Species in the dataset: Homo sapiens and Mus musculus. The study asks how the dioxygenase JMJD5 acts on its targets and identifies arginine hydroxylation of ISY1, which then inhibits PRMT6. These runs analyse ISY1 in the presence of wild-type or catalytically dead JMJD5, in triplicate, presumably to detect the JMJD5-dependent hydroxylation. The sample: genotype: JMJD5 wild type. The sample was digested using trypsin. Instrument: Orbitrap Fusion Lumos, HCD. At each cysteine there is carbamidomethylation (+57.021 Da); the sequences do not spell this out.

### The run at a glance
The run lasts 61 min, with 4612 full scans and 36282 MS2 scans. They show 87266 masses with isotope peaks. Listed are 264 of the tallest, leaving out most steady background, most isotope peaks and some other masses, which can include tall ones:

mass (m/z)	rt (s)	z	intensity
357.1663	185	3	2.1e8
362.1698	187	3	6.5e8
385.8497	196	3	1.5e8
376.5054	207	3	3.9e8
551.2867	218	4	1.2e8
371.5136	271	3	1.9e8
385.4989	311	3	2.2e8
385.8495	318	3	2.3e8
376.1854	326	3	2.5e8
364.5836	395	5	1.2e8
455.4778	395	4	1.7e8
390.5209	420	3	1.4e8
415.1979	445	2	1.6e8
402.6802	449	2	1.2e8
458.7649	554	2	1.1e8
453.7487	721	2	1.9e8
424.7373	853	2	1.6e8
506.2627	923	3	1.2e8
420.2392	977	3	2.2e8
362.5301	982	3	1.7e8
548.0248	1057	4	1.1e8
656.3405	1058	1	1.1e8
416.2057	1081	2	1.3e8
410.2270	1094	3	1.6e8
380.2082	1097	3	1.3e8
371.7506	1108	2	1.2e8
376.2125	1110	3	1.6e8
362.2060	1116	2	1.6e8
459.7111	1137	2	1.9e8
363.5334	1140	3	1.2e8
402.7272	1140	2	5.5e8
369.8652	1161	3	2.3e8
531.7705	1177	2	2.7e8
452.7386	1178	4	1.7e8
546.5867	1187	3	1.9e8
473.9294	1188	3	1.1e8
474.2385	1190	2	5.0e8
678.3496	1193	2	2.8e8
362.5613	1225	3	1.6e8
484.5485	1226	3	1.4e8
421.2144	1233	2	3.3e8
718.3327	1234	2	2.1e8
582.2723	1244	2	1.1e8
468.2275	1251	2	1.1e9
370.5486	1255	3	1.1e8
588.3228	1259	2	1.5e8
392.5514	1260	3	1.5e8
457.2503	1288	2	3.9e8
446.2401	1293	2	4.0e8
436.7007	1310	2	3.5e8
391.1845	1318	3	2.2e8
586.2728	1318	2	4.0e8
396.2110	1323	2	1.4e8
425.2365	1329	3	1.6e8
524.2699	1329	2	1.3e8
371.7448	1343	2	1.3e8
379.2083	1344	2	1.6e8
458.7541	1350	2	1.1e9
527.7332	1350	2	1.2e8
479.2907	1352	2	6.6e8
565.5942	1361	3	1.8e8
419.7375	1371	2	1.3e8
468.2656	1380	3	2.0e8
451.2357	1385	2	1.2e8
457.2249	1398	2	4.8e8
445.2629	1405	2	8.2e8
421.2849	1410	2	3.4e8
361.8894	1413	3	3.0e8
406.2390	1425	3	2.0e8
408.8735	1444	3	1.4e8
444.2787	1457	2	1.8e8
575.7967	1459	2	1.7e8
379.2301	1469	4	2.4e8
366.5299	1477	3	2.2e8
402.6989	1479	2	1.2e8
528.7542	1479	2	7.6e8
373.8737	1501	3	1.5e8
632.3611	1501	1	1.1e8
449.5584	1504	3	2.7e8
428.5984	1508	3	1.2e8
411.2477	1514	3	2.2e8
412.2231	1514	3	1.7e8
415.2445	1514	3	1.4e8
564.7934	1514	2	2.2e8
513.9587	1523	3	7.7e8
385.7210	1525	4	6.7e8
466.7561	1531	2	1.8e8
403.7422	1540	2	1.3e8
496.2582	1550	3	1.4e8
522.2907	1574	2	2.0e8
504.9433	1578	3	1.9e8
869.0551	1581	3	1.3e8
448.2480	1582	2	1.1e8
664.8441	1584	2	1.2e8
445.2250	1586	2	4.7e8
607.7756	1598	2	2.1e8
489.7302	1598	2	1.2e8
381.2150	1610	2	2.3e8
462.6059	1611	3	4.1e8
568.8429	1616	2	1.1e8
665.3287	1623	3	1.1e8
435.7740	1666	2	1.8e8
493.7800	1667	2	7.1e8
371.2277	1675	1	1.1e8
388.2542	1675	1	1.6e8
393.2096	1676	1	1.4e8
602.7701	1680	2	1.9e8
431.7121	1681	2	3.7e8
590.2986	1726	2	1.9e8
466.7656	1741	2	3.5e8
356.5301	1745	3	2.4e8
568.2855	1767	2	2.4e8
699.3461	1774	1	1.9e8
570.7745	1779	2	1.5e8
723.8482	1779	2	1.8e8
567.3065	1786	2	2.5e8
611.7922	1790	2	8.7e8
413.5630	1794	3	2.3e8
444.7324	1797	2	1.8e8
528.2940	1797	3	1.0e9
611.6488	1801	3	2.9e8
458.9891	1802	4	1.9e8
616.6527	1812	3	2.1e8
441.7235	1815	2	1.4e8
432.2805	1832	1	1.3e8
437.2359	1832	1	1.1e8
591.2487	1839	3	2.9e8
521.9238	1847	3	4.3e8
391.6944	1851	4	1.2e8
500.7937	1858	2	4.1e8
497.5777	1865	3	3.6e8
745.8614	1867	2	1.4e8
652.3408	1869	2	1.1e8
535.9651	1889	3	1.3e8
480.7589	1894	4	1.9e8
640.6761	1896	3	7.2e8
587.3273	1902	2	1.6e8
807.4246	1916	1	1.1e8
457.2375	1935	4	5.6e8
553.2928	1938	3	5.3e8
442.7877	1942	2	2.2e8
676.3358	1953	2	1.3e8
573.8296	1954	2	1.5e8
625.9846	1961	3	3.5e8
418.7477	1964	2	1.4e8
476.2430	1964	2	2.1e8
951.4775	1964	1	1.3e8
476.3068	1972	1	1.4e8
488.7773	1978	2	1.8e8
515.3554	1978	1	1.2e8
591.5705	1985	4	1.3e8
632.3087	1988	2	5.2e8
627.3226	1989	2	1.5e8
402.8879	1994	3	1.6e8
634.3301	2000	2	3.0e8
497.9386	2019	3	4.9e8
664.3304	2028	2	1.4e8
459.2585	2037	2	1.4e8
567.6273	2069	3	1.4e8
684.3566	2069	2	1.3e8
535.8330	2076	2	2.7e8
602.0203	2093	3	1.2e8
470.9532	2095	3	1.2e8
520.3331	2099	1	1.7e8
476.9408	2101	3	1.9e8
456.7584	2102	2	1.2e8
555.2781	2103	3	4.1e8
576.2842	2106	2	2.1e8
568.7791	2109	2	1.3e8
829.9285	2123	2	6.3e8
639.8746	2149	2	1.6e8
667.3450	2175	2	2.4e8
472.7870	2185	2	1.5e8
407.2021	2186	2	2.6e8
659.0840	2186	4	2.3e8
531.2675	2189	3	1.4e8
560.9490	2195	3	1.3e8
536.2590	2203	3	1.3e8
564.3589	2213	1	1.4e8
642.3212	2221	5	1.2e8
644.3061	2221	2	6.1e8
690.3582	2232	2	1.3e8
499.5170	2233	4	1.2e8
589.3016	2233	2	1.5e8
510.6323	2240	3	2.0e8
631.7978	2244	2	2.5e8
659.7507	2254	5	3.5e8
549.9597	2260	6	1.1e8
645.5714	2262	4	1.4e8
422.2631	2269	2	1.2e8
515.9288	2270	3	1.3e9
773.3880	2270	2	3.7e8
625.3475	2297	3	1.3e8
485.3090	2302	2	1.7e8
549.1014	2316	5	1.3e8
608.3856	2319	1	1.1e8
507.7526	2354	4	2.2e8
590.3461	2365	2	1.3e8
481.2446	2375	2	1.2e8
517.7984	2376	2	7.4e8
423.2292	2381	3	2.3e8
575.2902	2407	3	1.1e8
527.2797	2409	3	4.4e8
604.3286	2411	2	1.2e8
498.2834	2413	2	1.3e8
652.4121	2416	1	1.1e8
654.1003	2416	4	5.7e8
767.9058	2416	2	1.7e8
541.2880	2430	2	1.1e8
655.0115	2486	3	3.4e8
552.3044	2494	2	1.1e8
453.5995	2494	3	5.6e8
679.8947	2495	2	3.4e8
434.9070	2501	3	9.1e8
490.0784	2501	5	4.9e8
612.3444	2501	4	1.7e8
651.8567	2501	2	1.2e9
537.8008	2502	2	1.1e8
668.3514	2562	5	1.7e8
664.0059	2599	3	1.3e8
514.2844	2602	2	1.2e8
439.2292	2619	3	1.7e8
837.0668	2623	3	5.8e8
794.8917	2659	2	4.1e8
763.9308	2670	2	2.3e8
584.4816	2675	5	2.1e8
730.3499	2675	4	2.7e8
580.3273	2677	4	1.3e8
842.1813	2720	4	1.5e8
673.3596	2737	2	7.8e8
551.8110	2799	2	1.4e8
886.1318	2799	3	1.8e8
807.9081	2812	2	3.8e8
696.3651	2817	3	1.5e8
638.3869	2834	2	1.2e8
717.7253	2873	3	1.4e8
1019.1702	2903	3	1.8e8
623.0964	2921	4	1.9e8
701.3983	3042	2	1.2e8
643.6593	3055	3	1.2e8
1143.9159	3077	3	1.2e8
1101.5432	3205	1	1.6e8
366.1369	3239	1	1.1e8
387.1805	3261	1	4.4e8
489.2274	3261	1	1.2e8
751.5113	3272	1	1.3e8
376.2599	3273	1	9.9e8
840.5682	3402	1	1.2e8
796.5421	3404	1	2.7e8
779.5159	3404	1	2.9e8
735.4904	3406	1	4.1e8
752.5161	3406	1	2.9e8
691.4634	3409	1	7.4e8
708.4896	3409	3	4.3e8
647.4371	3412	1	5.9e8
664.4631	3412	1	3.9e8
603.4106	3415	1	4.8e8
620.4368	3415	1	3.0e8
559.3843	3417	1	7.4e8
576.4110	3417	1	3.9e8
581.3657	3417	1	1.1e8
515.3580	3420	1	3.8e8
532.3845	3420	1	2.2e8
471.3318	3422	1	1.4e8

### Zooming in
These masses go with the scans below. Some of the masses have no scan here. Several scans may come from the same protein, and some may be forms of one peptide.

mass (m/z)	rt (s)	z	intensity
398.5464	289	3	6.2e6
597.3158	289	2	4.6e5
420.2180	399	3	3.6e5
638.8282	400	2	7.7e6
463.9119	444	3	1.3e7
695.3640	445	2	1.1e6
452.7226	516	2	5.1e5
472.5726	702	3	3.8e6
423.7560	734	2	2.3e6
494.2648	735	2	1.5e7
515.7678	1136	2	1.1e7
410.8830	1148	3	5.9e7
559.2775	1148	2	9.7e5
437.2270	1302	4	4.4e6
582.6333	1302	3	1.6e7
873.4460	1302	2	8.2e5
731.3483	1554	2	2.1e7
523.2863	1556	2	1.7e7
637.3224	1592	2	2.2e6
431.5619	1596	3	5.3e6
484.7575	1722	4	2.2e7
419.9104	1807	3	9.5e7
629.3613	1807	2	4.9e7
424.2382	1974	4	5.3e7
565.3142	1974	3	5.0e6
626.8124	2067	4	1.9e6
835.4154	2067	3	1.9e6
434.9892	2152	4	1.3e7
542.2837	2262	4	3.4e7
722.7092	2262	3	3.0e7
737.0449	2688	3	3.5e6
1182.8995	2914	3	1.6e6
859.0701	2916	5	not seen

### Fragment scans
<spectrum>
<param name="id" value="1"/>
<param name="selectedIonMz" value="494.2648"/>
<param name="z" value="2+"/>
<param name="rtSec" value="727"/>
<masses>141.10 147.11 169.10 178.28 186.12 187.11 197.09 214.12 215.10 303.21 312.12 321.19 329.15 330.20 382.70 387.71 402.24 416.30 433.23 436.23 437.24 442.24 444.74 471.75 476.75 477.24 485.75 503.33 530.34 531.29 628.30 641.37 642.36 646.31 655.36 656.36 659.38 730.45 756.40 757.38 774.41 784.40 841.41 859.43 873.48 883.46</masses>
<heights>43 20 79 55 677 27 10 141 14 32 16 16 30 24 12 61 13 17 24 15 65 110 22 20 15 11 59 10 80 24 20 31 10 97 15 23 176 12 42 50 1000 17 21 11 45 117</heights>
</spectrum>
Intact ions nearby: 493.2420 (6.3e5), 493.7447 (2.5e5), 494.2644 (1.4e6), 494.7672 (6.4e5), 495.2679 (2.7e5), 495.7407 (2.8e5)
Best candidate: NVDENIRK - 0.99
Protein: Pinin (PNN, Q9H307)
Peak assignments: 774.41 is y6 | 186.12 is a2 | 659.38 is y5 | 214.12 is b2 | 530.34 is y4 | 437.24 is y7++ | 387.71 is y6++ | 485.75 is precursor-NH3++ | 757.38 is y6-NH3 | 873.48 is y7 | 756.40 is y6-H2O | 303.21 is y2 | 641.37 is y5-H2O | 329.15 is b3 | 187.11 is int VD-CO | 330.20 is y5++ | 841.41 is b7 | 147.11 is y1 | 416.30 is y3 | 312.12 is b3-NH3 | 321.19 is y5-H2O++ | 215.10 is int VD | 197.09 is b2-NH3 | 642.36 is y5-NH3

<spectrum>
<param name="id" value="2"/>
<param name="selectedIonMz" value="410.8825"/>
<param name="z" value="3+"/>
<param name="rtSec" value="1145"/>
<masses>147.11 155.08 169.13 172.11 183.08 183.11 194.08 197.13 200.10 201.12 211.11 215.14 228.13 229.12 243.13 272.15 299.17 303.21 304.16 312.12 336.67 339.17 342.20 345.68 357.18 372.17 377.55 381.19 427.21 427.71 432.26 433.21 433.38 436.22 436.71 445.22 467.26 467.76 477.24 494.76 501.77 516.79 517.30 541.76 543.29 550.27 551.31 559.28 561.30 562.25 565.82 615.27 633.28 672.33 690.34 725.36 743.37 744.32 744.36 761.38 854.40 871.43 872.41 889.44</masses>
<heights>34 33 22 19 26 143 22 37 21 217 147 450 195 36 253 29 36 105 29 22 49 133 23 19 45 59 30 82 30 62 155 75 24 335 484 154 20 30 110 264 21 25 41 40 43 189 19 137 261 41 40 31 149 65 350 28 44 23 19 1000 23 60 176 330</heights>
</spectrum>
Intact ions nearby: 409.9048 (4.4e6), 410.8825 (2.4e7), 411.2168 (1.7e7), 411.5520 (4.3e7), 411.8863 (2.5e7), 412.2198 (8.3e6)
Best candidate: LEVQAEEERK - 0.99
Protein: Pinin (PNN, Q9H307)
Peak assignments: 761.38 is y6 | 436.71 is y7-NH3++ | 215.14 is a2 | 690.34 is y5 | 436.22 is y7-H2O++ | 889.44 is y7 | 494.76 is y8++ | 561.30 is y4 | 243.13 is b2 | 201.12 is int EV-CO | 228.13 is int VQ | 550.27 is y9-H2O++ | 872.41 is y7-NH3 | 432.26 is y3 | 445.22 is y7++ | 211.11 is int EV-H2O | 559.28 is y9++ | 339.17 is int EVQ-H2O | 303.21 is y2 | 381.19 is y6++ | 672.33 is y5-H2O | 871.43 is y7-H2O | 336.67 is y5-H2O++ | 357.18 is int EVQ | 743.37 is y6-H2O | 543.29 is y4-H2O | 229.12 is int EV | 299.17 is int VQA | 147.11 is y1 | 272.15 is y4-H2O++ | 342.20 is b3 | 200.10 is int QA | 172.11 is int QA-CO | 345.68 is y5++ | 744.36 is y6-NH3

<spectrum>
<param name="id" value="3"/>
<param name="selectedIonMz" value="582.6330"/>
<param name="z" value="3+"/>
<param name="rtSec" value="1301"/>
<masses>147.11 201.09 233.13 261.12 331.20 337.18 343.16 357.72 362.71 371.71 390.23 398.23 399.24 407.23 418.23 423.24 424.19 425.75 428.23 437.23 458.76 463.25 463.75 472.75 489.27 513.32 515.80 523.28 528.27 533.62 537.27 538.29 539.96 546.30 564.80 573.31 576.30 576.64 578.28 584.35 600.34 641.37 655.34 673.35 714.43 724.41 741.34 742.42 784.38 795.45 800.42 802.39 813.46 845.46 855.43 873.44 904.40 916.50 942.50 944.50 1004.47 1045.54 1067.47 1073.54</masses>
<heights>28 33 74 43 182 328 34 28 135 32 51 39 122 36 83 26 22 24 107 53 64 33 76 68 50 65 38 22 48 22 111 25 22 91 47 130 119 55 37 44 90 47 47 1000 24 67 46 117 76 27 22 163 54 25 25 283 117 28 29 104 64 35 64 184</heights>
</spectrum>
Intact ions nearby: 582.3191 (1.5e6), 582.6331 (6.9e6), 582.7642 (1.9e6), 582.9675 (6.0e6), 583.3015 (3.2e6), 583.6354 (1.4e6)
Best candidate: RKIDAGTMAEPSASPSK - 0.99
Protein: Uncharacterized protein C9orf40 (C9orf40, Q8IXQ3)
Peak assignments: 673.35 is y7 | 337.18 is y7++ | 873.44 is y9 | 1073.54 is b10 | 331.20 is y3 | 802.39 is y8 | 362.71 is b7-H2O++ | 576.30 is y6 | 742.42 is b7 | 537.27 is b10++ | 428.23 is b8-H2O++ | 944.50 is b9 | 418.23 is y4 | 784.38 is y8-H2O | 463.75 is b9-H2O++ | 472.75 is b9++ | 724.41 is b7-H2O | 513.32 is b4 | 1004.47 is y10 | 437.23 is b8++ | 489.27 is y5 | 528.27 is b10-H2O++ | 641.37 is b6 | 655.34 is y7-H2O | 584.35 is b5 | 1045.54 is a10 | 343.16 is int PSAS | 201.09 is int AE | 371.71 is b7++ | 916.50 is a9 | 147.11 is y1 | 714.43 is a7

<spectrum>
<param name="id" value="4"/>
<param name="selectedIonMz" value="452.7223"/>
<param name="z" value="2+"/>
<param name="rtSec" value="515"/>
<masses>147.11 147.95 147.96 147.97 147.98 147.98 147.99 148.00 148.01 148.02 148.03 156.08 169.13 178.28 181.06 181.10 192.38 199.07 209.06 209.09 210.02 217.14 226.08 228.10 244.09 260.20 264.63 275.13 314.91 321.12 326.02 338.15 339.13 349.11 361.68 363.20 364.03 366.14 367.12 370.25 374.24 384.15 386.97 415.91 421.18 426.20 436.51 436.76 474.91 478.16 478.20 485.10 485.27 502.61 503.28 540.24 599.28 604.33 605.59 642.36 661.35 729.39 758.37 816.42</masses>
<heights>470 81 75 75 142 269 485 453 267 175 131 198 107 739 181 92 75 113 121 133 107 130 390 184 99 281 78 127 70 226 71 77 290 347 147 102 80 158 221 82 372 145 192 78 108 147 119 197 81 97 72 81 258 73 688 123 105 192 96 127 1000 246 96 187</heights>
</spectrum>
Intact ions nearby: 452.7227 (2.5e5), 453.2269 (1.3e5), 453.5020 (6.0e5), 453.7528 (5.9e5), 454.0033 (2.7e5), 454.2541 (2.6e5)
Best candidate: ENGTENLK - 0.99
Protein: Histone-lysine N-methyltransferase 2A (KMT2A, Q03164)
Peak assignments: 661.35 is y6 | 503.28 is y4 | 147.11 is y1 | 226.08 is b2-H2O | 374.24 is y3 | 260.20 is y2 | 485.27 is y4-H2O | 604.33 is y5 | 384.15 is b4-H2O | 244.09 is b2 | 758.37 is y7-NH3

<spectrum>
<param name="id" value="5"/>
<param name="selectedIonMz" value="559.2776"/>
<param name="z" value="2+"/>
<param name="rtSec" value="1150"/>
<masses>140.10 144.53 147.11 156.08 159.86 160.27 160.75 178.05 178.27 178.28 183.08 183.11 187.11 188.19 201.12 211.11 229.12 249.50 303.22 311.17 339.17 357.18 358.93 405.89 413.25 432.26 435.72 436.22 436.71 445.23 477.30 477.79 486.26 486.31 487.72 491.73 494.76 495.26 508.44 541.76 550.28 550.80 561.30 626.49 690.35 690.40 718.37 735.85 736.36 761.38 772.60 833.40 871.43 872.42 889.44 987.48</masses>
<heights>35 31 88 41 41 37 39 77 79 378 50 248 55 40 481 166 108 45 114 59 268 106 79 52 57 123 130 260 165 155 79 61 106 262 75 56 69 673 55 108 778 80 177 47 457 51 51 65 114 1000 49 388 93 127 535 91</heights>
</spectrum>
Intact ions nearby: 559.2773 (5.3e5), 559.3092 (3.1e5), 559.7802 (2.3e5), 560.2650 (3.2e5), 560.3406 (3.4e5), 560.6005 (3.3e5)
Compared with scan 2, this peptide measures about 113.09 Da lighter. The two peak together, so the shorter may have broken off the longer in the ion source. The peaks in common include that scan's y2, y3, y4, y5, y6, y7, y7++ and y8++. Moved by the same mass: that scan's b3 to 229.12 (b2 here).
Best candidate: EVQAEEERK - 0.99
Protein: Pinin (PNN, Q9H307)
Peak assignments: 761.38 is y6 | 550.28 is precursor-H2O++ | 889.44 is y7 | 201.12 is a2 | 690.35 is y5 | 339.17 is b3-H2O | 436.22 is y7-H2O++ | 561.30 is y4 | 211.11 is b2-H2O | 436.71 is y7-NH3++ | 445.23 is y7++ | 872.42 is y7-NH3 | 432.26 is y3 | 303.22 is y2 | 229.12 is b2 | 357.18 is b3 | 871.43 is y7-H2O | 147.11 is y1 | 494.76 is y8++

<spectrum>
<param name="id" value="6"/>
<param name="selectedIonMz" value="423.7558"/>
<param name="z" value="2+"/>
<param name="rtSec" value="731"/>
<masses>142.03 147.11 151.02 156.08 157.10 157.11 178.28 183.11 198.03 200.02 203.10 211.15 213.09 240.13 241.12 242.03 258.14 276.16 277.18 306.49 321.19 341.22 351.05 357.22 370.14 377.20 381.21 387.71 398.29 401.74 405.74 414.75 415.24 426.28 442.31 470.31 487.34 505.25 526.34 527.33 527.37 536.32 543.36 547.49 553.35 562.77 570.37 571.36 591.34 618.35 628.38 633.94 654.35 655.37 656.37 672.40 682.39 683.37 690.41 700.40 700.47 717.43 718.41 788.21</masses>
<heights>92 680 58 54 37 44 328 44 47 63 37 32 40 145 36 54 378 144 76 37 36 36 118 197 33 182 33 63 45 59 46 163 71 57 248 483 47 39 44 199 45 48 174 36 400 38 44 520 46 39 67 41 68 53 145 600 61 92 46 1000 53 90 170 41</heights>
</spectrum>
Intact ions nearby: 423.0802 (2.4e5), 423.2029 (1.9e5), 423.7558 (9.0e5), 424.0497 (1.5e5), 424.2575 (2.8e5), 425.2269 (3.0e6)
Best candidate: RVTITEK - 0.99
Protein: Histone-lysine N-methyltransferase 2A (KMT2A, Q03164)
Peak assignments: 700.40 is b6 | 147.11 is y1 | 672.40 is a6 | 571.36 is b5 | 470.31 is b4 | 553.35 is b5-H2O | 258.14 is y2-H2O | 442.31 is a4 | 357.22 is b3 | 377.20 is y3 | 543.36 is a5 | 414.75 is precursor-H2O++ | 276.16 is y2 | 683.37 is b6-NH3 | 277.18 is b5-H2O++ | 415.24 is precursor-NH3++ | 682.39 is b6-H2O | 591.34 is y5 | 690.41 is y6

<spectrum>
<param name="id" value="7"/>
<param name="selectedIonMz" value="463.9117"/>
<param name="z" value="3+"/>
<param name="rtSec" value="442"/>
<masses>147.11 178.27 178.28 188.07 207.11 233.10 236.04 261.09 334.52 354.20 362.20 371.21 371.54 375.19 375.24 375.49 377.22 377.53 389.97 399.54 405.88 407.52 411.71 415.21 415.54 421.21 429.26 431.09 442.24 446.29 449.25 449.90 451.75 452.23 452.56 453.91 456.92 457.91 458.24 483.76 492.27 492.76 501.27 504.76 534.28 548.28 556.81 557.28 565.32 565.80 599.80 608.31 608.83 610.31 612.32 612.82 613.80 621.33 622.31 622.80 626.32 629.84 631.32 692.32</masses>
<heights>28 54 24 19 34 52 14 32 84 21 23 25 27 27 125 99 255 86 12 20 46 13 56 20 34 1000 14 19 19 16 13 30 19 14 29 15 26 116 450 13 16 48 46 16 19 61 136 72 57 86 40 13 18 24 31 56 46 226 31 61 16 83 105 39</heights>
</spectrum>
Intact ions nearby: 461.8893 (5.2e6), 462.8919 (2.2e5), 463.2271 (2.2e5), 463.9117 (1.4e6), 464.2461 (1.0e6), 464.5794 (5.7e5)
Best candidate: MEARPRRQSMK - 0.98
Protein: Pinin (PNN, Q9H307)
Peak assignments: 458.24 is precursor-NH3+++ | 377.22 is y9+++ | 621.33 is y10-NH3++ | 556.81 is y9-NH3++ | 457.91 is precursor-H2O+++ | 629.84 is y10++ | 548.28 is b9-NH3++ | 565.32 is y9++ | 233.10 is a2 | 613.80 is b10-NH3++ | 261.09 is b2 | 622.31 is b10++ | 147.11 is y1 | 451.75 is y7++ | 504.76 is b8-NH3++ | 449.25 is b7++

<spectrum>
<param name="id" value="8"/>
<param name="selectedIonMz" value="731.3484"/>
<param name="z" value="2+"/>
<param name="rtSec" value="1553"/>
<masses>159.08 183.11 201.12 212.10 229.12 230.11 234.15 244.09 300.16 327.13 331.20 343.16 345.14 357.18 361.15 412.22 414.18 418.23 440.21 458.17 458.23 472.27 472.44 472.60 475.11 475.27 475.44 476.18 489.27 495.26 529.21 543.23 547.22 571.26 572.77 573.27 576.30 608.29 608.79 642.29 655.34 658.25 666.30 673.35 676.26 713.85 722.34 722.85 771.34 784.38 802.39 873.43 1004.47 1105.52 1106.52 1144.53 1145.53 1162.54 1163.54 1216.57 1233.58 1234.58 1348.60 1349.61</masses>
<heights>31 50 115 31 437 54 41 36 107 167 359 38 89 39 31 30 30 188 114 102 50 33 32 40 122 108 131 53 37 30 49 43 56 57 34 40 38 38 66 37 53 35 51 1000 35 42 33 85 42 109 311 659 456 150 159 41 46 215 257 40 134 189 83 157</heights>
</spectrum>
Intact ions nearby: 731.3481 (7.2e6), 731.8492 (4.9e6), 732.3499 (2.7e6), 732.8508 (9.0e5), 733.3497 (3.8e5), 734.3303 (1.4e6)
Against scan 3, this peptide measures about 284.19 Da lighter. Shared peaks include that scan's y3, y4, y5, y6, y7, y8, y9 and y10. Moved by the same mass: scan 3's b4 to 229.12 (b2 here), b5 to 300.16 (b3 here), b6 to 357.18 (b4 here), b7 to 458.23 (b5 here).
Best candidate: IDAGTMAEPSASPSK - 0.99
Protein: Uncharacterized protein C9orf40 (C9orf40, Q8IXQ3)
Peak assignments: 673.35 is y7 | 873.43 is y9 | 1004.47 is y10 | 229.12 is b2 | 331.20 is y3 | 802.39 is y8 | 1163.54 is y12 isotope | 1162.54 is y12 | 1234.58 is y13 isotope | 418.23 is y4 | 1106.52 is y11 isotope | 1105.52 is y11 | 1233.58 is y13 | 201.12 is a2 | 440.21 is b5-H2O | 784.38 is y8-H2O | 300.16 is b3 | 345.14 is int DAGT | 1348.60 is y14 | 571.26 is b6-H2O | 230.11 is int AGT | 655.34 is y7-H2O | 458.23 is b5 | 1145.53 is y12-H2O isotope | 771.34 is b8-H2O | 1144.53 is y12-H2O | 234.15 is y2 | 573.27 is y12-H2O++ isotope | 357.18 is b4 | 576.30 is y6 | 608.29 is y13-H2O++ | 343.16 is int PSAS | 489.27 is y5 | 642.29 is b7-H2O | 244.09 is int DAG | 572.77 is y12-H2O++ | 722.34 is precursor-H2O++ | 159.08 is int GT | 212.10 is int AGT-H2O | 361.15 is int AGTM

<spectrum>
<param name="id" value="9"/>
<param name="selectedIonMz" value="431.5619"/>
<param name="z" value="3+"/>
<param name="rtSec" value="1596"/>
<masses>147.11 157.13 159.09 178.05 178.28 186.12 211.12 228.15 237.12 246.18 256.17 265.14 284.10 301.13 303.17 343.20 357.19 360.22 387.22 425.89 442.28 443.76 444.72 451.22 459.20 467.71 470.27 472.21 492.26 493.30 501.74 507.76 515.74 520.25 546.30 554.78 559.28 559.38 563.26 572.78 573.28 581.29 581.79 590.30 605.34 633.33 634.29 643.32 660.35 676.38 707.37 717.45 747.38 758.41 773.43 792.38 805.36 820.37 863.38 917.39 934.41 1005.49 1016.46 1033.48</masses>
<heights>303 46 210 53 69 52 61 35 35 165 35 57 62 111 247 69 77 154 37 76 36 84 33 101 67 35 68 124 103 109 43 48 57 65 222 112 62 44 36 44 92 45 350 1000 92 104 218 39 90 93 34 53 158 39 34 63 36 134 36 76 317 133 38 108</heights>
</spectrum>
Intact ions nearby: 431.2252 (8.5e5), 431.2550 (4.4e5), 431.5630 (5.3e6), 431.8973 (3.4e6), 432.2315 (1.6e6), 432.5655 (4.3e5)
Best candidate: IAREYNWNVK - 0.99
Protein: RNA polymerase II-associated factor 1 homolog (PAF1, Q8N7H5)
Peak assignments: 590.30 is y9++ | 581.79 is y9-NH3++ | 147.11 is y1 | 546.30 is y4 | 159.09 is W immonium | 246.18 is y2 | 747.38 is b6 | 360.22 is y3 | 554.78 is y8++ | 301.13 is int NW | 633.33 is b5 | 605.34 is a5 | 660.35 is y5 | 357.19 is int ARE | 425.89 is precursor-NH3+++ | 343.20 is y3-NH3 | 470.27 is b4 | 520.25 is int AREY | 265.14 is y4-NH3++ | 515.74 is b8-NH3++ | 157.13 is a2 | 581.29 is y9-H2O++ | 643.32 is y5-NH3 | 563.26 is int REYN | 442.28 is a4 | 228.15 is int AR

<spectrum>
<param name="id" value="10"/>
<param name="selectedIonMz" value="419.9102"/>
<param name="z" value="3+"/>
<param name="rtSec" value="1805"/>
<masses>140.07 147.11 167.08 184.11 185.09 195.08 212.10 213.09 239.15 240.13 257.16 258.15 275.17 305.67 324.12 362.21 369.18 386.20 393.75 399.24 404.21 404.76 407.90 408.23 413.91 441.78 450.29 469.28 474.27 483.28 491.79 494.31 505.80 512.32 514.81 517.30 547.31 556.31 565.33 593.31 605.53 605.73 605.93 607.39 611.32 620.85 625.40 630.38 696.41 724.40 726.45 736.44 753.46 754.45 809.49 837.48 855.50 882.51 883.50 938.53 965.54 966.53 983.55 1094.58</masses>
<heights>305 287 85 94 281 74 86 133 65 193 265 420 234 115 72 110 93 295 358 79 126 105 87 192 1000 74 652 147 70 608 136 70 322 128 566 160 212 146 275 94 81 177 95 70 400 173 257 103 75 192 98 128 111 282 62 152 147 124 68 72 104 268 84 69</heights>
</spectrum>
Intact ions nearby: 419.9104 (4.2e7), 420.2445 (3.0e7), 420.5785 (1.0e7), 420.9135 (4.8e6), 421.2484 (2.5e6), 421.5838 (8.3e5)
Best candidate: QTELRLLEQK - 0.99
Protein: Pinin (PNN, Q9H307)
Peak assignments: 413.91 is precursor-H2O+++ | 450.29 is y7++ | 483.28 is b8-H2O++ | 514.81 is y8++ | 258.15 is y2-NH3 | 611.32 is b5-NH3 | 393.75 is y6++ | 505.80 is y8-H2O++ | 386.20 is y3-H2O | 147.11 is y1 | 565.33 is y9++ | 966.53 is b8-NH3 | 257.16 is y2-H2O | 275.17 is y2 | 547.31 is b9-H2O++ | 724.40 is b6-NH3 | 517.30 is y4 | 837.48 is b7-NH3 | 556.31 is b9++ | 213.09 is b2-NH3 | 512.32 is int ELRL | 404.21 is y3 | 305.67 is b5-H2O++ | 362.21 is b6-H2O++ | 965.54 is b8-H2O | 630.38 is y5 | 212.10 is b2-H2O | 983.55 is b8 | 399.24 is int ELR | 441.78 is y7-NH3++ | 1094.58 is b9-NH3

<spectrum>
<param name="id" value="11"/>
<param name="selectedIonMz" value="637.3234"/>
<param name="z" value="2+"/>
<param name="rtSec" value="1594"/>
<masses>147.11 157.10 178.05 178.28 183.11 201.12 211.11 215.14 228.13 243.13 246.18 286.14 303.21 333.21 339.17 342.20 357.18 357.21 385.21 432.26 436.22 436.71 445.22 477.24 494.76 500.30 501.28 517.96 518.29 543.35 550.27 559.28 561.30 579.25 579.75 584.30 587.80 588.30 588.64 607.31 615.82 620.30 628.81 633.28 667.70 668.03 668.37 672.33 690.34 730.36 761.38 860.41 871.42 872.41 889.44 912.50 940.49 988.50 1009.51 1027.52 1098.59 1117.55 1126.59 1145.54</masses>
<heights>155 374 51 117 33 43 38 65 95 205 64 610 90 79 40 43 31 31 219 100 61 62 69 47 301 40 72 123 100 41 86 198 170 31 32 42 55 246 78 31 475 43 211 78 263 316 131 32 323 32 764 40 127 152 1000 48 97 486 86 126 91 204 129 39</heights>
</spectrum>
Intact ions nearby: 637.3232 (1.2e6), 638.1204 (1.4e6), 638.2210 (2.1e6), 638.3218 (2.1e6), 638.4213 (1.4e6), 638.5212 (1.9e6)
Against scan 2, the neutral mass is about 43.01 Da heavier. The peaks in common include that scan's y3, y4, y5, y6, y7, y7++, y8++ and y9++. Shifted by that mass: scan 2's b2 to 286.14, b3 to 385.21.
Best candidate: [Carbamyl]-LEVQAEEERK - 0.90
Protein: Pinin (PNN, Q9H307)
Peak assignments: 889.44 is y7 | 761.38 is y6 | 286.14 is b2 | 988.50 is y8 | 157.10 is b1 | 690.34 is y5 | 494.76 is y8++ | 385.21 is b3 | 628.81 is precursor-NH3++ | 1117.55 is y9 | 559.28 is y9++ | 561.30 is y4 | 147.11 is y1 | 872.41 is y7-NH3 | 871.42 is y7-H2O | 432.26 is y3 | 228.13 is int VQ | 303.21 is y2 | 550.27 is y9-H2O++ | 445.22 is y7++ | 436.71 is y7-NH3++ | 436.22 is y7-H2O++ | 584.30 is b5 | 339.17 is int EVQ-H2O | 672.33 is y5-H2O | 357.18 is int EVQ | 357.21 is a3

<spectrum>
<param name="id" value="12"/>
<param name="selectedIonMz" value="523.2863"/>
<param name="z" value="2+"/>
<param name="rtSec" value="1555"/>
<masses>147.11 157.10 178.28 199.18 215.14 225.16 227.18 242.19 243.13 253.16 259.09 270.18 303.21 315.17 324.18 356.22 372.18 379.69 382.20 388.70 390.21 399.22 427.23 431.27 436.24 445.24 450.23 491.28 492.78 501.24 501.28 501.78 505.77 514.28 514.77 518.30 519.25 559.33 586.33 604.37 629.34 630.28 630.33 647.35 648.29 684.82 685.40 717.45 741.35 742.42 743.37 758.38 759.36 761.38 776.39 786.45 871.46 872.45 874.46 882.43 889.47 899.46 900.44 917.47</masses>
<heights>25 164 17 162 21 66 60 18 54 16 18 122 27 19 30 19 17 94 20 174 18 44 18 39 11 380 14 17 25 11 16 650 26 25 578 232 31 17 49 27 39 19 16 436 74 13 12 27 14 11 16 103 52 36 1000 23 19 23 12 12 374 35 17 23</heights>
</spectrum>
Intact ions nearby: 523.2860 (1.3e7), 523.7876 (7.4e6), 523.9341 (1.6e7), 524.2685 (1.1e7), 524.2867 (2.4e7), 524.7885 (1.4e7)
Best candidate: [Carbamyl]-LIEESQRK - 0.75; or something else - 0.25
Protein: Pinin (PNN, Q9H307), if the peptide is right
Peak assignments: 776.39 is y6 | 514.77 is precursor-NH3++ | 647.35 is y5 | 445.24 is y7++ | 889.47 is y7 | 518.30 is y4 | 388.70 is y6++ | 157.10 is b1 | 270.18 is b2 | 758.38 is y6-H2O | 379.69 is y6-H2O++ | 243.13 is int IE | 759.36 is y6-NH3 | 399.22 is b3 | 431.27 is y3 | 629.34 is y5-H2O | 899.46 is b7 | 324.18 is y5++ | 303.21 is y2 | 514.28 is precursor-H2O++ | 147.11 is y1 | 872.45 is y7-NH3 | 215.14 is int IE-CO | 315.17 is y5-H2O++ | 871.46 is y7-H2O | 242.19 is a2 | 259.09 is int EE | 372.18 is int IEE | 630.33 is y5-NH3 | 501.28 is y4-NH3 | 450.23 is b7++ | 882.43 is b7-NH3 | 501.24 is int ESQR | 436.24 is y7-H2O++

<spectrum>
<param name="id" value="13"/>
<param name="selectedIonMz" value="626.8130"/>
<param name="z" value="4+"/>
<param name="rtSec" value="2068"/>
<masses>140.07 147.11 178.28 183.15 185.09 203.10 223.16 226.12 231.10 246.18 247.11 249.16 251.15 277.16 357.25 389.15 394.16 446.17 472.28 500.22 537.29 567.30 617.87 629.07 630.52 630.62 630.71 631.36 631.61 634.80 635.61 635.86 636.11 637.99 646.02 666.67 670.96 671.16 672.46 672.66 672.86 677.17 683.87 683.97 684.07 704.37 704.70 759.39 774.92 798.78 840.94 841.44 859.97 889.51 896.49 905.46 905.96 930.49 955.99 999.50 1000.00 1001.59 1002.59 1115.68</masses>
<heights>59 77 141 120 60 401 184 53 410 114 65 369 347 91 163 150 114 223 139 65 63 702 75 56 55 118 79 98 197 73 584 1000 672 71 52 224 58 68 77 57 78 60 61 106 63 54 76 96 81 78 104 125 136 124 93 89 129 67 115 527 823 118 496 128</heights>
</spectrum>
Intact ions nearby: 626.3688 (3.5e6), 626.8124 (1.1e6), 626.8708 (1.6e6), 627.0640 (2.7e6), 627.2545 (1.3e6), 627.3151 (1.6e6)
Best candidate: TEYISTEFNRYGISNEKPEVK - 0.99
Protein: RNA polymerase II-associated factor 1 homolog (PAF1, Q8N7H5)
Peak assignments: 1000.00 is y17++ isotope | 999.50 is y17++ | 231.10 is b2 | 203.10 is a2 | 666.67 is y17+++ | 472.28 is y4 | 905.96 is y15++ isotope | 841.44 is y14++ isotope | 955.99 is y16++ | 246.18 is y2 | 394.16 is b3 | 840.94 is y14++ | 905.46 is y15++ | 147.11 is y1 | 704.70 is y18+++ isotope | 930.49 is y8 | 704.37 is y18+++

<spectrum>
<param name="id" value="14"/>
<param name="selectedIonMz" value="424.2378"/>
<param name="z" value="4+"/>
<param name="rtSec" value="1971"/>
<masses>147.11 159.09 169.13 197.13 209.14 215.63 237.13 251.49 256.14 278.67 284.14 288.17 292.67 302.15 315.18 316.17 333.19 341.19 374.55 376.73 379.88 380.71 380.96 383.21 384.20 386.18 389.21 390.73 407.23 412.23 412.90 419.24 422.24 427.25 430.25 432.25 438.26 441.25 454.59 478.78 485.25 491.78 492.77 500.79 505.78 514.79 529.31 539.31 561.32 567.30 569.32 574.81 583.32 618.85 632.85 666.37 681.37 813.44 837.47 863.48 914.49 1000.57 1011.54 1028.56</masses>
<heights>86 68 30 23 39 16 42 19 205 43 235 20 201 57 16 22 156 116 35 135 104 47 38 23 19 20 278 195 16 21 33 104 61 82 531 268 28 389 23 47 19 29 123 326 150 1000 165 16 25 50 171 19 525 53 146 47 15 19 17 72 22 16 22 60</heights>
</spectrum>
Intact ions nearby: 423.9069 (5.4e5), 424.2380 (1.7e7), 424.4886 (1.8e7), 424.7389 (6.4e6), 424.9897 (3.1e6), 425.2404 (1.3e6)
Best candidate: RRAAEPVTFHVPWK - 0.99
Protein: Uncharacterized protein C9orf40 (C9orf40, Q8IXQ3)
Peak assignments: 514.79 is b9++ | 430.25 is y3 | 583.32 is b10++ | 441.25 is b8++ | 389.21 is b10+++ | 432.25 is b8-H2O++ | 284.14 is int PW | 256.14 is int PW-CO | 292.67 is b5++ | 390.73 is b7++ | 529.31 is y4 | 333.19 is y2 | 505.78 is b9-H2O++ | 632.85 is b11++ | 341.19 is b6++ | 147.11 is y1 | 863.48 is b8-H2O | 159.09 is W immonium | 422.24 is b11+++ | 1028.56 is b9 | 567.30 is b5-NH3 | 666.37 is y5 | 237.13 is int HV | 209.14 is int HV-CO | 169.13 is int PV-CO | 438.26 is b4-NH3 | 197.13 is int PV | 454.59 is b12+++ | 383.21 is int VPW | 1011.54 is b9-NH3 | 316.17 is y2-NH3 | 914.49 is y7 | 412.23 is y3-H2O | 386.18 is int TFH | 384.20 is int FHV | 574.81 is b10-NH3++ | 485.25 is int VTFH | 813.44 is y6 | 315.18 is y2-H2O | 407.23 is y6++ | 215.63 is y3++ | 1000.57 is a9 | 681.37 is b6

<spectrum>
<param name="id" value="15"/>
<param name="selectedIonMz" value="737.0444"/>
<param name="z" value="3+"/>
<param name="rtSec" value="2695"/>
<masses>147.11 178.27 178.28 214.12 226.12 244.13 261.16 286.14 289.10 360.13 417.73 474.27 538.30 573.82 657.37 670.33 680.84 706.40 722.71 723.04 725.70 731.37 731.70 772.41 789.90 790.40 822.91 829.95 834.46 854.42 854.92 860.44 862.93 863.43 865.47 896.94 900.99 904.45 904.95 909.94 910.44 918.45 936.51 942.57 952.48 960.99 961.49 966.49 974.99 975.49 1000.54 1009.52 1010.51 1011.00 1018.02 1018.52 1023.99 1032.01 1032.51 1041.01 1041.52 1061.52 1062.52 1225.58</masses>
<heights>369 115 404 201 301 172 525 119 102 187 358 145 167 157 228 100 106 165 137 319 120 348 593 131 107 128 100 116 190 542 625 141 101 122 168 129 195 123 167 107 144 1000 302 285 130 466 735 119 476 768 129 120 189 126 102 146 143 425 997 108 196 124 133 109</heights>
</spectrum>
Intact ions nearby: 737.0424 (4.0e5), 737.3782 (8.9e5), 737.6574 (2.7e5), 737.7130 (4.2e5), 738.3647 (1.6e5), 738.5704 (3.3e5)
Best candidate: [Carbamyl]-MNALFEGRRIEFAEQINK - 0.85; or something else - 0.15
Protein: Pinin (PNN, Q9H307)
Peak assignments: 918.45 is b15++ | 1032.51 is b17++ isotope | 975.49 is b16++ isotope | 854.92 is b14++ isotope | 731.70 is precursor-NH3+++ isotope | 854.42 is b14++ | 261.16 is y2 | 974.99 is b16++ | 1032.01 is b17++ | 147.11 is y1 | 731.37 is precursor-NH3+++ | 360.13 is b3 | 244.13 is y2-NH3 | 910.44 is b15-NH3++ isotope | 860.44 is y14-NH3++ | 790.40 is b13++ isotope | 1009.52 is y17-NH3++ | 789.90 is b13++ | 909.94 is b15-NH3++ | 680.84 is b11++ | 289.10 is b2

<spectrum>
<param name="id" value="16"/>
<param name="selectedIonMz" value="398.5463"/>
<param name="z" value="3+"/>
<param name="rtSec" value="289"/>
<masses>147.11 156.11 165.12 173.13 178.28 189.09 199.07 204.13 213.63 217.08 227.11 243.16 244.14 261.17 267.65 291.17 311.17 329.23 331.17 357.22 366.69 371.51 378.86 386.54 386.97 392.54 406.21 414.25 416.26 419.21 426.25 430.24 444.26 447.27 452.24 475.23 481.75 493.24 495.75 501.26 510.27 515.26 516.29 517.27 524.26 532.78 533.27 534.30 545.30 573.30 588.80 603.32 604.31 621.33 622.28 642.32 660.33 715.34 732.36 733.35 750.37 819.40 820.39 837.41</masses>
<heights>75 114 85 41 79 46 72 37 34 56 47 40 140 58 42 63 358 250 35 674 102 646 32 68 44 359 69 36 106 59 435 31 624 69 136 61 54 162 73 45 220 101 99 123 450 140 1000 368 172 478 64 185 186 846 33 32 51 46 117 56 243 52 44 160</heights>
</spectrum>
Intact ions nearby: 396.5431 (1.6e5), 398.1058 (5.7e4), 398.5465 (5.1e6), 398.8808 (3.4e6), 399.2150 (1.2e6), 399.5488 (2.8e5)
Best candidate: RSISESSRSGK - 0.99
Protein: Pinin (PNN, Q9H307)
Peak assignments: 621.33 is y6 | 357.22 is b3 | 444.26 is b4 | 573.30 is b5 | 524.26 is b10++ | 426.25 is b4-H2O | 534.30 is y5 | 392.54 is precursor-H2O+++ | 311.17 is y6++ | 329.23 is a3 | 750.37 is y7 | 510.27 is y10-H2O++ | 604.31 is y6-NH3 | 603.32 is y6-H2O | 545.30 is a5 | 837.41 is y8 | 244.14 is b2 | 452.24 is b8++ | 517.27 is y5-NH3 | 732.36 is y7-H2O | 416.26 is a4 | 366.69 is y7-H2O++ | 515.26 is b10-H2O++ | 516.29 is y5-H2O | 147.11 is y1 | 495.75 is b9++ | 199.07 is int SE-H2O | 447.27 is y4 | 291.17 is y3 | 419.21 is y8++ | 733.35 is y7-NH3 | 217.08 is int SE | 819.40 is y8-H2O | 660.33 is b6 | 227.11 is b2-NH3 | 189.09 is int SE-CO | 820.39 is y8-NH3 | 267.65 is y5++ | 204.13 is y2 | 331.17 is int SSR | 213.63 is b4-H2O++ | 642.32 is b6-H2O | 430.24 is y4-NH3

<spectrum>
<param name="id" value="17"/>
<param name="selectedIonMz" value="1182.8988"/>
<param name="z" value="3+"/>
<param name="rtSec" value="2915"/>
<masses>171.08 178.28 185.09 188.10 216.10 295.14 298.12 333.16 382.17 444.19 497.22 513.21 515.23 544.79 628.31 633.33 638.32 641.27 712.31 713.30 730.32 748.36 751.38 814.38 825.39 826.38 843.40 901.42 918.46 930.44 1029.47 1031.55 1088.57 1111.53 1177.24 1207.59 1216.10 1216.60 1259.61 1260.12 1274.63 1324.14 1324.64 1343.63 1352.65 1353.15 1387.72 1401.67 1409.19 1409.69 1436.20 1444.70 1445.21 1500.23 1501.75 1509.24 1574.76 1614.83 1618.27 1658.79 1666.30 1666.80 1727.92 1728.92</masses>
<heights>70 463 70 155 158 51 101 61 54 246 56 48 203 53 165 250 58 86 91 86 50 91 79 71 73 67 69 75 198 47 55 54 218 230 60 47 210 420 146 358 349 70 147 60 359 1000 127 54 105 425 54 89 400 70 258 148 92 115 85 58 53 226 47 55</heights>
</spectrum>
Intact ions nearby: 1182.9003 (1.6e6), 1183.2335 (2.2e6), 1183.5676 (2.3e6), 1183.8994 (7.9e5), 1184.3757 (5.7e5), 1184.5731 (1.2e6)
Best candidate: NTPSMQALGESPESSSSELLNLGEGLGLDSNREK - 0.99
Protein: Histone-lysine N-methyltransferase 2A (KMT2A, Q03164)
Peak assignments: 1353.15 is y26++ isotope | 1216.60 is y23++ isotope | 1352.65 is y26++ | 1260.12 is y24++ isotope | 1274.63 is y12 | 1501.75 is y14 | 633.33 is y5 | 444.19 is int PSMQ | 1088.57 is y10 | 1216.10 is y23++ | 515.23 is int PSMQA | 918.46 is y8 | 628.31 is int PSMQAL | 216.10 is b2 | 188.10 is a2 | 1324.64 is y25++ isotope | 1259.61 is y24++ | 1387.72 is y13 | 1614.83 is y15 | 1409.19 is y27++ | 712.31 is b7-H2O | 748.36 is y6 | 1444.70 is y28++ | 713.30 is b7-NH3 | 641.27 is b6-H2O | 751.38 is y14++ | 825.39 is b8-H2O | 1500.23 is y29-NH3++ | 185.09 is int PS | 1324.14 is y25++ | 843.40 is b8 | 826.38 is b8-NH3 | 1343.63 is y26-H2O++ | 1728.92 is y16 isotope | 1029.47 is b10 | 382.17 is b4-H2O | 1436.20 is y28-NH3++ | 1031.55 is y9 | 544.79 is y10++ | 1666.30 is y32++ | 295.14 is b3-H2O | 730.32 is b7 | 513.21 is b5-H2O | 1207.59 is y23-NH3++ | 1727.92 is y16

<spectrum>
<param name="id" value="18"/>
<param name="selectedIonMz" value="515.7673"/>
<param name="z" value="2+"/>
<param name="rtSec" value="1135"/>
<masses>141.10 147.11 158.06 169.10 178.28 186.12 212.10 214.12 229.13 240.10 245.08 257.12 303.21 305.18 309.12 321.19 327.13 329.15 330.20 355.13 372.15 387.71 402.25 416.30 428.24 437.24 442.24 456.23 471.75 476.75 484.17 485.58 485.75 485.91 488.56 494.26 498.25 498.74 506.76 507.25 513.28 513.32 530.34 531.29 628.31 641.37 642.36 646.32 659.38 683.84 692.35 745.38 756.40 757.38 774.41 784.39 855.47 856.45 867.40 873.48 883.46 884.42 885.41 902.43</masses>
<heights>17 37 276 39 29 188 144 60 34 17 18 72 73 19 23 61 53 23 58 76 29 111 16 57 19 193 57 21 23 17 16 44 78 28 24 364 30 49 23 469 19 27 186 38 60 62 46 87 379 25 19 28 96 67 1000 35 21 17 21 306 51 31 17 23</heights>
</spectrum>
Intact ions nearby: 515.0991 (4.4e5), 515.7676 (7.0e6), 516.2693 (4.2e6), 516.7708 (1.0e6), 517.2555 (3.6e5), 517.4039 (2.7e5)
Relative to scan 1, this peptide measures about 43.00 Da heavier. The peaks in common include scan 1's y3, y4, y5, y5++, y6, y6++, y7 and y7++. Moved by the same mass: that scan's b2 to 257.12, b3 to 372.15, b7 to 884.42.
Best candidate: [Carbamyl]-NVDENIRK - 0.80; or something else - 0.20
Protein: Pinin (PNN, Q9H307), if the peptide is right
Peak assignments: 774.41 is y6 | 507.25 is precursor-NH3++ | 659.38 is y5 | 873.48 is y7 | 158.06 is b1 | 437.24 is y7++ | 530.34 is y4 | 387.71 is y6++ | 756.40 is y6-H2O | 355.13 is b3-NH3 | 303.21 is y2 | 257.12 is b2 | 757.38 is y6-NH3 | 641.37 is y5-H2O | 321.19 is y5-H2O++ | 330.20 is y5++ | 416.30 is y3 | 642.36 is y5-NH3 | 147.11 is y1 | 229.13 is a2 | 884.42 is b7 | 372.15 is b3 | 513.32 is y4-NH3 | 506.76 is precursor-H2O++ | 867.40 is b7-NH3 | 855.47 is y7-H2O | 428.24 is y7-H2O++ | 513.28 is int ENIR | 245.08 is int DE | 240.10 is b2-NH3 | 856.45 is y7-NH3 | 484.17 is b4-NH3

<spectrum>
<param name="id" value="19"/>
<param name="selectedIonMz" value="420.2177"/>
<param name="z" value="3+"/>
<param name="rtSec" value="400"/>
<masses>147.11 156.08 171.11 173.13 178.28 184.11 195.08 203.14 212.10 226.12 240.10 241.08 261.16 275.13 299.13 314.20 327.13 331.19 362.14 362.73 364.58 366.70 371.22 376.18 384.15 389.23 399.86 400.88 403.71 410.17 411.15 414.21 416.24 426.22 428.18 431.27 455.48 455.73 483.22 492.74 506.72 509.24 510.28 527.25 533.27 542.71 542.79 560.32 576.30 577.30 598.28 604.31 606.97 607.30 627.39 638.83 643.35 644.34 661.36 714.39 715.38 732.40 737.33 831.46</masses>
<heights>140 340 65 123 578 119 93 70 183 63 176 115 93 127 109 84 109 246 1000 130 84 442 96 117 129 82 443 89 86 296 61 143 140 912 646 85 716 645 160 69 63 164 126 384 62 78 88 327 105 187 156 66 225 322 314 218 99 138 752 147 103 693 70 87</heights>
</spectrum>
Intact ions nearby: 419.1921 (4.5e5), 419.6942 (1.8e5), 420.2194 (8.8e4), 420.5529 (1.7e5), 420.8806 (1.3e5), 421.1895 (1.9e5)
Best candidate: QE[Dehydrated]STVATERQK - 0.40; or QES[Dehydrated]TVATERQK - 0.25; or QEST[Dehydrated]VATERQK - 0.20
Positional isomers that this scan does not fully resolve.
Protein: Pinin (PNN, Q9H307)
Peak assignments for the leading candidate: 661.36 is y5 | 732.40 is y6 | 428.18 is b4 | 366.70 is y6++ | 527.25 is b5 | 560.32 is y4 | 410.17 is b4-H2O | 331.19 is y5++ | 212.10 is a2 | 240.10 is b2 | 509.24 is b5-H2O | 598.28 is b6 | 714.39 is y6-H2O | 414.21 is precursor-H2O+++ | 147.11 is y1 | 416.24 is y7++ | 644.34 is y5-NH3 | 510.28 is y9++ | 327.13 is b3 | 299.13 is a3 | 715.38 is y6-NH3 | 643.35 is y5-H2O | 831.46 is y7 | 431.27 is y3 | 492.74 is b9++ | 171.11 is int VA | 411.15 is b4-NH3

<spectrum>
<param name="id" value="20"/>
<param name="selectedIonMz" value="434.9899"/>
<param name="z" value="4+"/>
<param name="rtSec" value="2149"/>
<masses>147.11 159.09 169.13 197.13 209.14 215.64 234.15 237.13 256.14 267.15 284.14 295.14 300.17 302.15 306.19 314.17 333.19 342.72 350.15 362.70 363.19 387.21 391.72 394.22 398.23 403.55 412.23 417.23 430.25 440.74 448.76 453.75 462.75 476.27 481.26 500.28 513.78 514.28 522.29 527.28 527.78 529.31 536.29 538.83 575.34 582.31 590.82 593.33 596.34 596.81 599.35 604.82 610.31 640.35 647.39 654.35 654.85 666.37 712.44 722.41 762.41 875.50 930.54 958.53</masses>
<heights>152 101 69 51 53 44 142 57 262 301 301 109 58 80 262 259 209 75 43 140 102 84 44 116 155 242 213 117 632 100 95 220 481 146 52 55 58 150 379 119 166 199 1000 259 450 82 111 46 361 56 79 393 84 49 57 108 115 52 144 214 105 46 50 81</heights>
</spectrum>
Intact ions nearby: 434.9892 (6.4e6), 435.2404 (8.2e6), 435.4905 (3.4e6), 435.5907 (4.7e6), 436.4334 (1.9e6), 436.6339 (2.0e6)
Best candidate: [Carbamyl]-RRAAEPVTFHVPWK - 0.50; or something else - 0.50
Protein: Uncharacterized protein C9orf40 (C9orf40, Q8IXQ3), if the peptide is right
Peak assignments: 536.29 is b9++ | 430.25 is y3 | 462.75 is b8++ | 604.82 is b10++ | 284.14 is int PW | 256.14 is int PW-CO | 314.17 is b5++ | 403.55 is b10+++ | 453.75 is b8-H2O++ | 412.23 is b7++ | 333.19 is y2 | 529.31 is y4 | 527.78 is b9-NH3++ | 147.11 is y1 | 362.70 is b6++ | 527.28 is b9-H2O++ | 654.85 is b11++ isotope | 654.35 is b11++ | 159.09 is W immonium | 610.31 is b5-NH3 | 582.31 is int PVTFH | 169.13 is int PV-CO | 237.13 is int HV | 209.14 is int HV-CO | 481.26 is b4-NH3 | 666.37 is y5 | 197.13 is int PV

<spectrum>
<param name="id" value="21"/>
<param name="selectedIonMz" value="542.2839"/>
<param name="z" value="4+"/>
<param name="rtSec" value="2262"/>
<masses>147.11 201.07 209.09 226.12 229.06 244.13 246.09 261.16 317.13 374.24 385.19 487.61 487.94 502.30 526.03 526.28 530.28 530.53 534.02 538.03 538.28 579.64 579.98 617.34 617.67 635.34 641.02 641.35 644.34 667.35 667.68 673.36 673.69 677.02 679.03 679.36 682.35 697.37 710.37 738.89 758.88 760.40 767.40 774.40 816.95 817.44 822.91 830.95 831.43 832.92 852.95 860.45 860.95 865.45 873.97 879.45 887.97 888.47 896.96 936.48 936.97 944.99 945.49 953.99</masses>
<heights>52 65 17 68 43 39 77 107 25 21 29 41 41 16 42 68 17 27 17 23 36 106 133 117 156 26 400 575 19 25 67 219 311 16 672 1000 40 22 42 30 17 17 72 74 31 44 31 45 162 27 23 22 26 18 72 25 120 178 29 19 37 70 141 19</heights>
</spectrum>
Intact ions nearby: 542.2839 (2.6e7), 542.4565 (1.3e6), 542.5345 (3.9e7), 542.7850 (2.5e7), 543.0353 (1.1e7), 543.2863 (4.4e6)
Against scan 15, this peptide measures about 43.00 Da lighter. Shared peaks include that scan's y1 and y2. Shifted by that mass, divided by the ion's charge: that scan's b2 to 246.09, b3 to 317.13, b14++ to 832.92.
Best candidate: MNALFEGRRIEFAEQINK - 0.99
Protein: Pinin (PNN, Q9H307)
Peak assignments: 679.36 is y17+++ isotope | 679.03 is y17+++ | 641.35 is y16+++ isotope | 641.02 is y16+++ | 617.67 is y15+++ isotope | 579.98 is y14+++ isotope | 617.34 is y15+++ | 261.16 is y2 | 579.64 is y14+++ | 246.09 is b2 | 147.11 is y1 | 229.06 is b2-NH3 | 487.61 is y12+++ | 487.94 is y12+++ isotope | 244.13 is y2-NH3 | 538.28 is b9++ | 832.92 is b14++ | 860.95 is y14-NH3++ isotope | 317.13 is b3 | 538.03 is precursor-NH3++++ | 860.45 is y14-NH3++ | 374.24 is y3 | 502.30 is y4

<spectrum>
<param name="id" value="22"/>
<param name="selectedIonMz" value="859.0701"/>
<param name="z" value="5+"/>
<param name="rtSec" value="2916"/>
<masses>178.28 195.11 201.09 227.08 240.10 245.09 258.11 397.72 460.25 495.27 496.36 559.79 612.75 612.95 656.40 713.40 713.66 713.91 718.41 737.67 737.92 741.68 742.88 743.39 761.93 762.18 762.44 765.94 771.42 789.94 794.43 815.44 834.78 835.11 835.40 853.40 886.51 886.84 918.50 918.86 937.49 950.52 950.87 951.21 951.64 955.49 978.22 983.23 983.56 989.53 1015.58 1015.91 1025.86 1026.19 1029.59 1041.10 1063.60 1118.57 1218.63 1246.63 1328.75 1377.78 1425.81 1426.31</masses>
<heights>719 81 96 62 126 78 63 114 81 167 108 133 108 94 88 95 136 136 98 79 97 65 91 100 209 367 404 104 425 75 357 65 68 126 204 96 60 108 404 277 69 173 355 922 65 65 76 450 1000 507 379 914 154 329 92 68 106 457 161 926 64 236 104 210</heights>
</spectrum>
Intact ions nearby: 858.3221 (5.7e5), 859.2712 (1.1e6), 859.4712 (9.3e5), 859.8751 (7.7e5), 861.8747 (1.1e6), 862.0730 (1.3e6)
Best candidate: RLLLCDFAEQPPPPPLWIRPPGVAHAGQLLGVPEQHRK at M+1 - 0.85; or something else - 0.15
Protein: Uncharacterized protein C9orf40 (C9orf40, Q8IXQ3)
Peak assignments: 983.56 is y27+++ isotope | 1246.63 is b10 | 951.21 is y26+++ isotope | 1015.91 is y28+++ isotope | 989.53 is b8 | 1118.57 is b9 | 983.23 is y27+++ | 771.42 is b6 | 1015.58 is y28+++ | 794.43 is y6 | 950.87 is y26+++ | 1426.31 is y26++ isotope | 950.52 is y8 | 495.27 is b8++ | 1218.63 is a10 | 559.79 is b9++ | 397.72 is y6++ | 496.36 is b4 | 1063.60 is y9 | 1425.81 is y26++ | 656.40 is b5 | 1328.75 is y24++

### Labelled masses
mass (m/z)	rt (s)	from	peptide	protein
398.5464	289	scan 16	RSISESSRSGK	PNN
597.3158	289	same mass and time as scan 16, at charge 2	RSISESSRSGK	PNN
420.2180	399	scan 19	QE[Dehydrated]STVATERQK (site uncertain)	PNN
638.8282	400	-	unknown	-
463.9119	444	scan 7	MEARPRRQSMK	PNN
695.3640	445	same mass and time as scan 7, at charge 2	MEARPRRQSMK	PNN
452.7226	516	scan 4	ENGTENLK	KMT2A
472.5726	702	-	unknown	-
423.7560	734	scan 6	RVTITEK	KMT2A
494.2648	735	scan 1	NVDENIRK	PNN
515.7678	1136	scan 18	[Carbamyl]-NVDENIRK (uncertain)	PNN, if the peptide is right
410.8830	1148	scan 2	LEVQAEEERK	PNN
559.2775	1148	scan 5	EVQAEEERK	PNN
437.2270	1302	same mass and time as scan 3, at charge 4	RKIDAGTMAEPSASPSK	C9orf40
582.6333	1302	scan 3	RKIDAGTMAEPSASPSK	C9orf40
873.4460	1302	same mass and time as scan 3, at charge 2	RKIDAGTMAEPSASPSK	C9orf40
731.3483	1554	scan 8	IDAGTMAEPSASPSK	C9orf40
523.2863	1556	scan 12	[Carbamyl]-LIEESQRK (uncertain)	PNN, if the peptide is right
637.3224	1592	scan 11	[Carbamyl]-LEVQAEEERK	PNN
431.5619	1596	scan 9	IAREYNWNVK	PAF1
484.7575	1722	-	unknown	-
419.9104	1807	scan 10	QTELRLLEQK	PNN
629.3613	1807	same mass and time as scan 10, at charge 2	QTELRLLEQK	PNN
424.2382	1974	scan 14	RRAAEPVTFHVPWK	C9orf40
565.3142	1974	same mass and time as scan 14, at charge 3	RRAAEPVTFHVPWK	C9orf40
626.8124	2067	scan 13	TEYISTEFNRYGISNEKPEVK	PAF1
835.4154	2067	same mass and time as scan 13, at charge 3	TEYISTEFNRYGISNEKPEVK	PAF1
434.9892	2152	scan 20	[Carbamyl]-RRAAEPVTFHVPWK (only a guess)	C9orf40, if the peptide is right
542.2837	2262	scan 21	MNALFEGRRIEFAEQINK	PNN
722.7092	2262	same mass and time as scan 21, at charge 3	MNALFEGRRIEFAEQINK	PNN
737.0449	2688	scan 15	[Carbamyl]-MNALFEGRRIEFAEQINK	PNN
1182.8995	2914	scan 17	NTPSMQALGESPESSSSELLNLGEGLGLDSNREK	KMT2A
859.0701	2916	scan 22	RLLLCDFAEQPPPPPLWIRPPGVAHAGQLLGVPEQHRK at M+1	C9orf40

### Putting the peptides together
- Scans 1, 2, 5, 7, 10, 11, 15, 16, 19 and 21: 8 peptides of Pinin (PNN, Q9H307). These scans cover residues 21-28, 158-168, 177-186, 203-212, 263-291 and 689-699 of its 717 residues. Scans 12 and 18 may belong here too.
- Scans 3, 8, 14 and 22: 4 peptides of Uncharacterized protein C9orf40 (C9orf40, Q8IXQ3). These scans cover residues 4-72 of its 194 residues. Scan 20 may belong here too.
- Scans 4, 6 and 17: 3 peptides of Histone-lysine N-methyltransferase 2A (KMT2A, Q03164). These scans cover residues 2747-2754, 2856-2889 and 2959-2965 of its 3969 residues.
- Scans 9 and 13: 2 peptides of RNA polymerase II-associated factor 1 homolog (PAF1, Q8N7H5). These scans cover residues 134-154 and 291-300 of its 531 residues.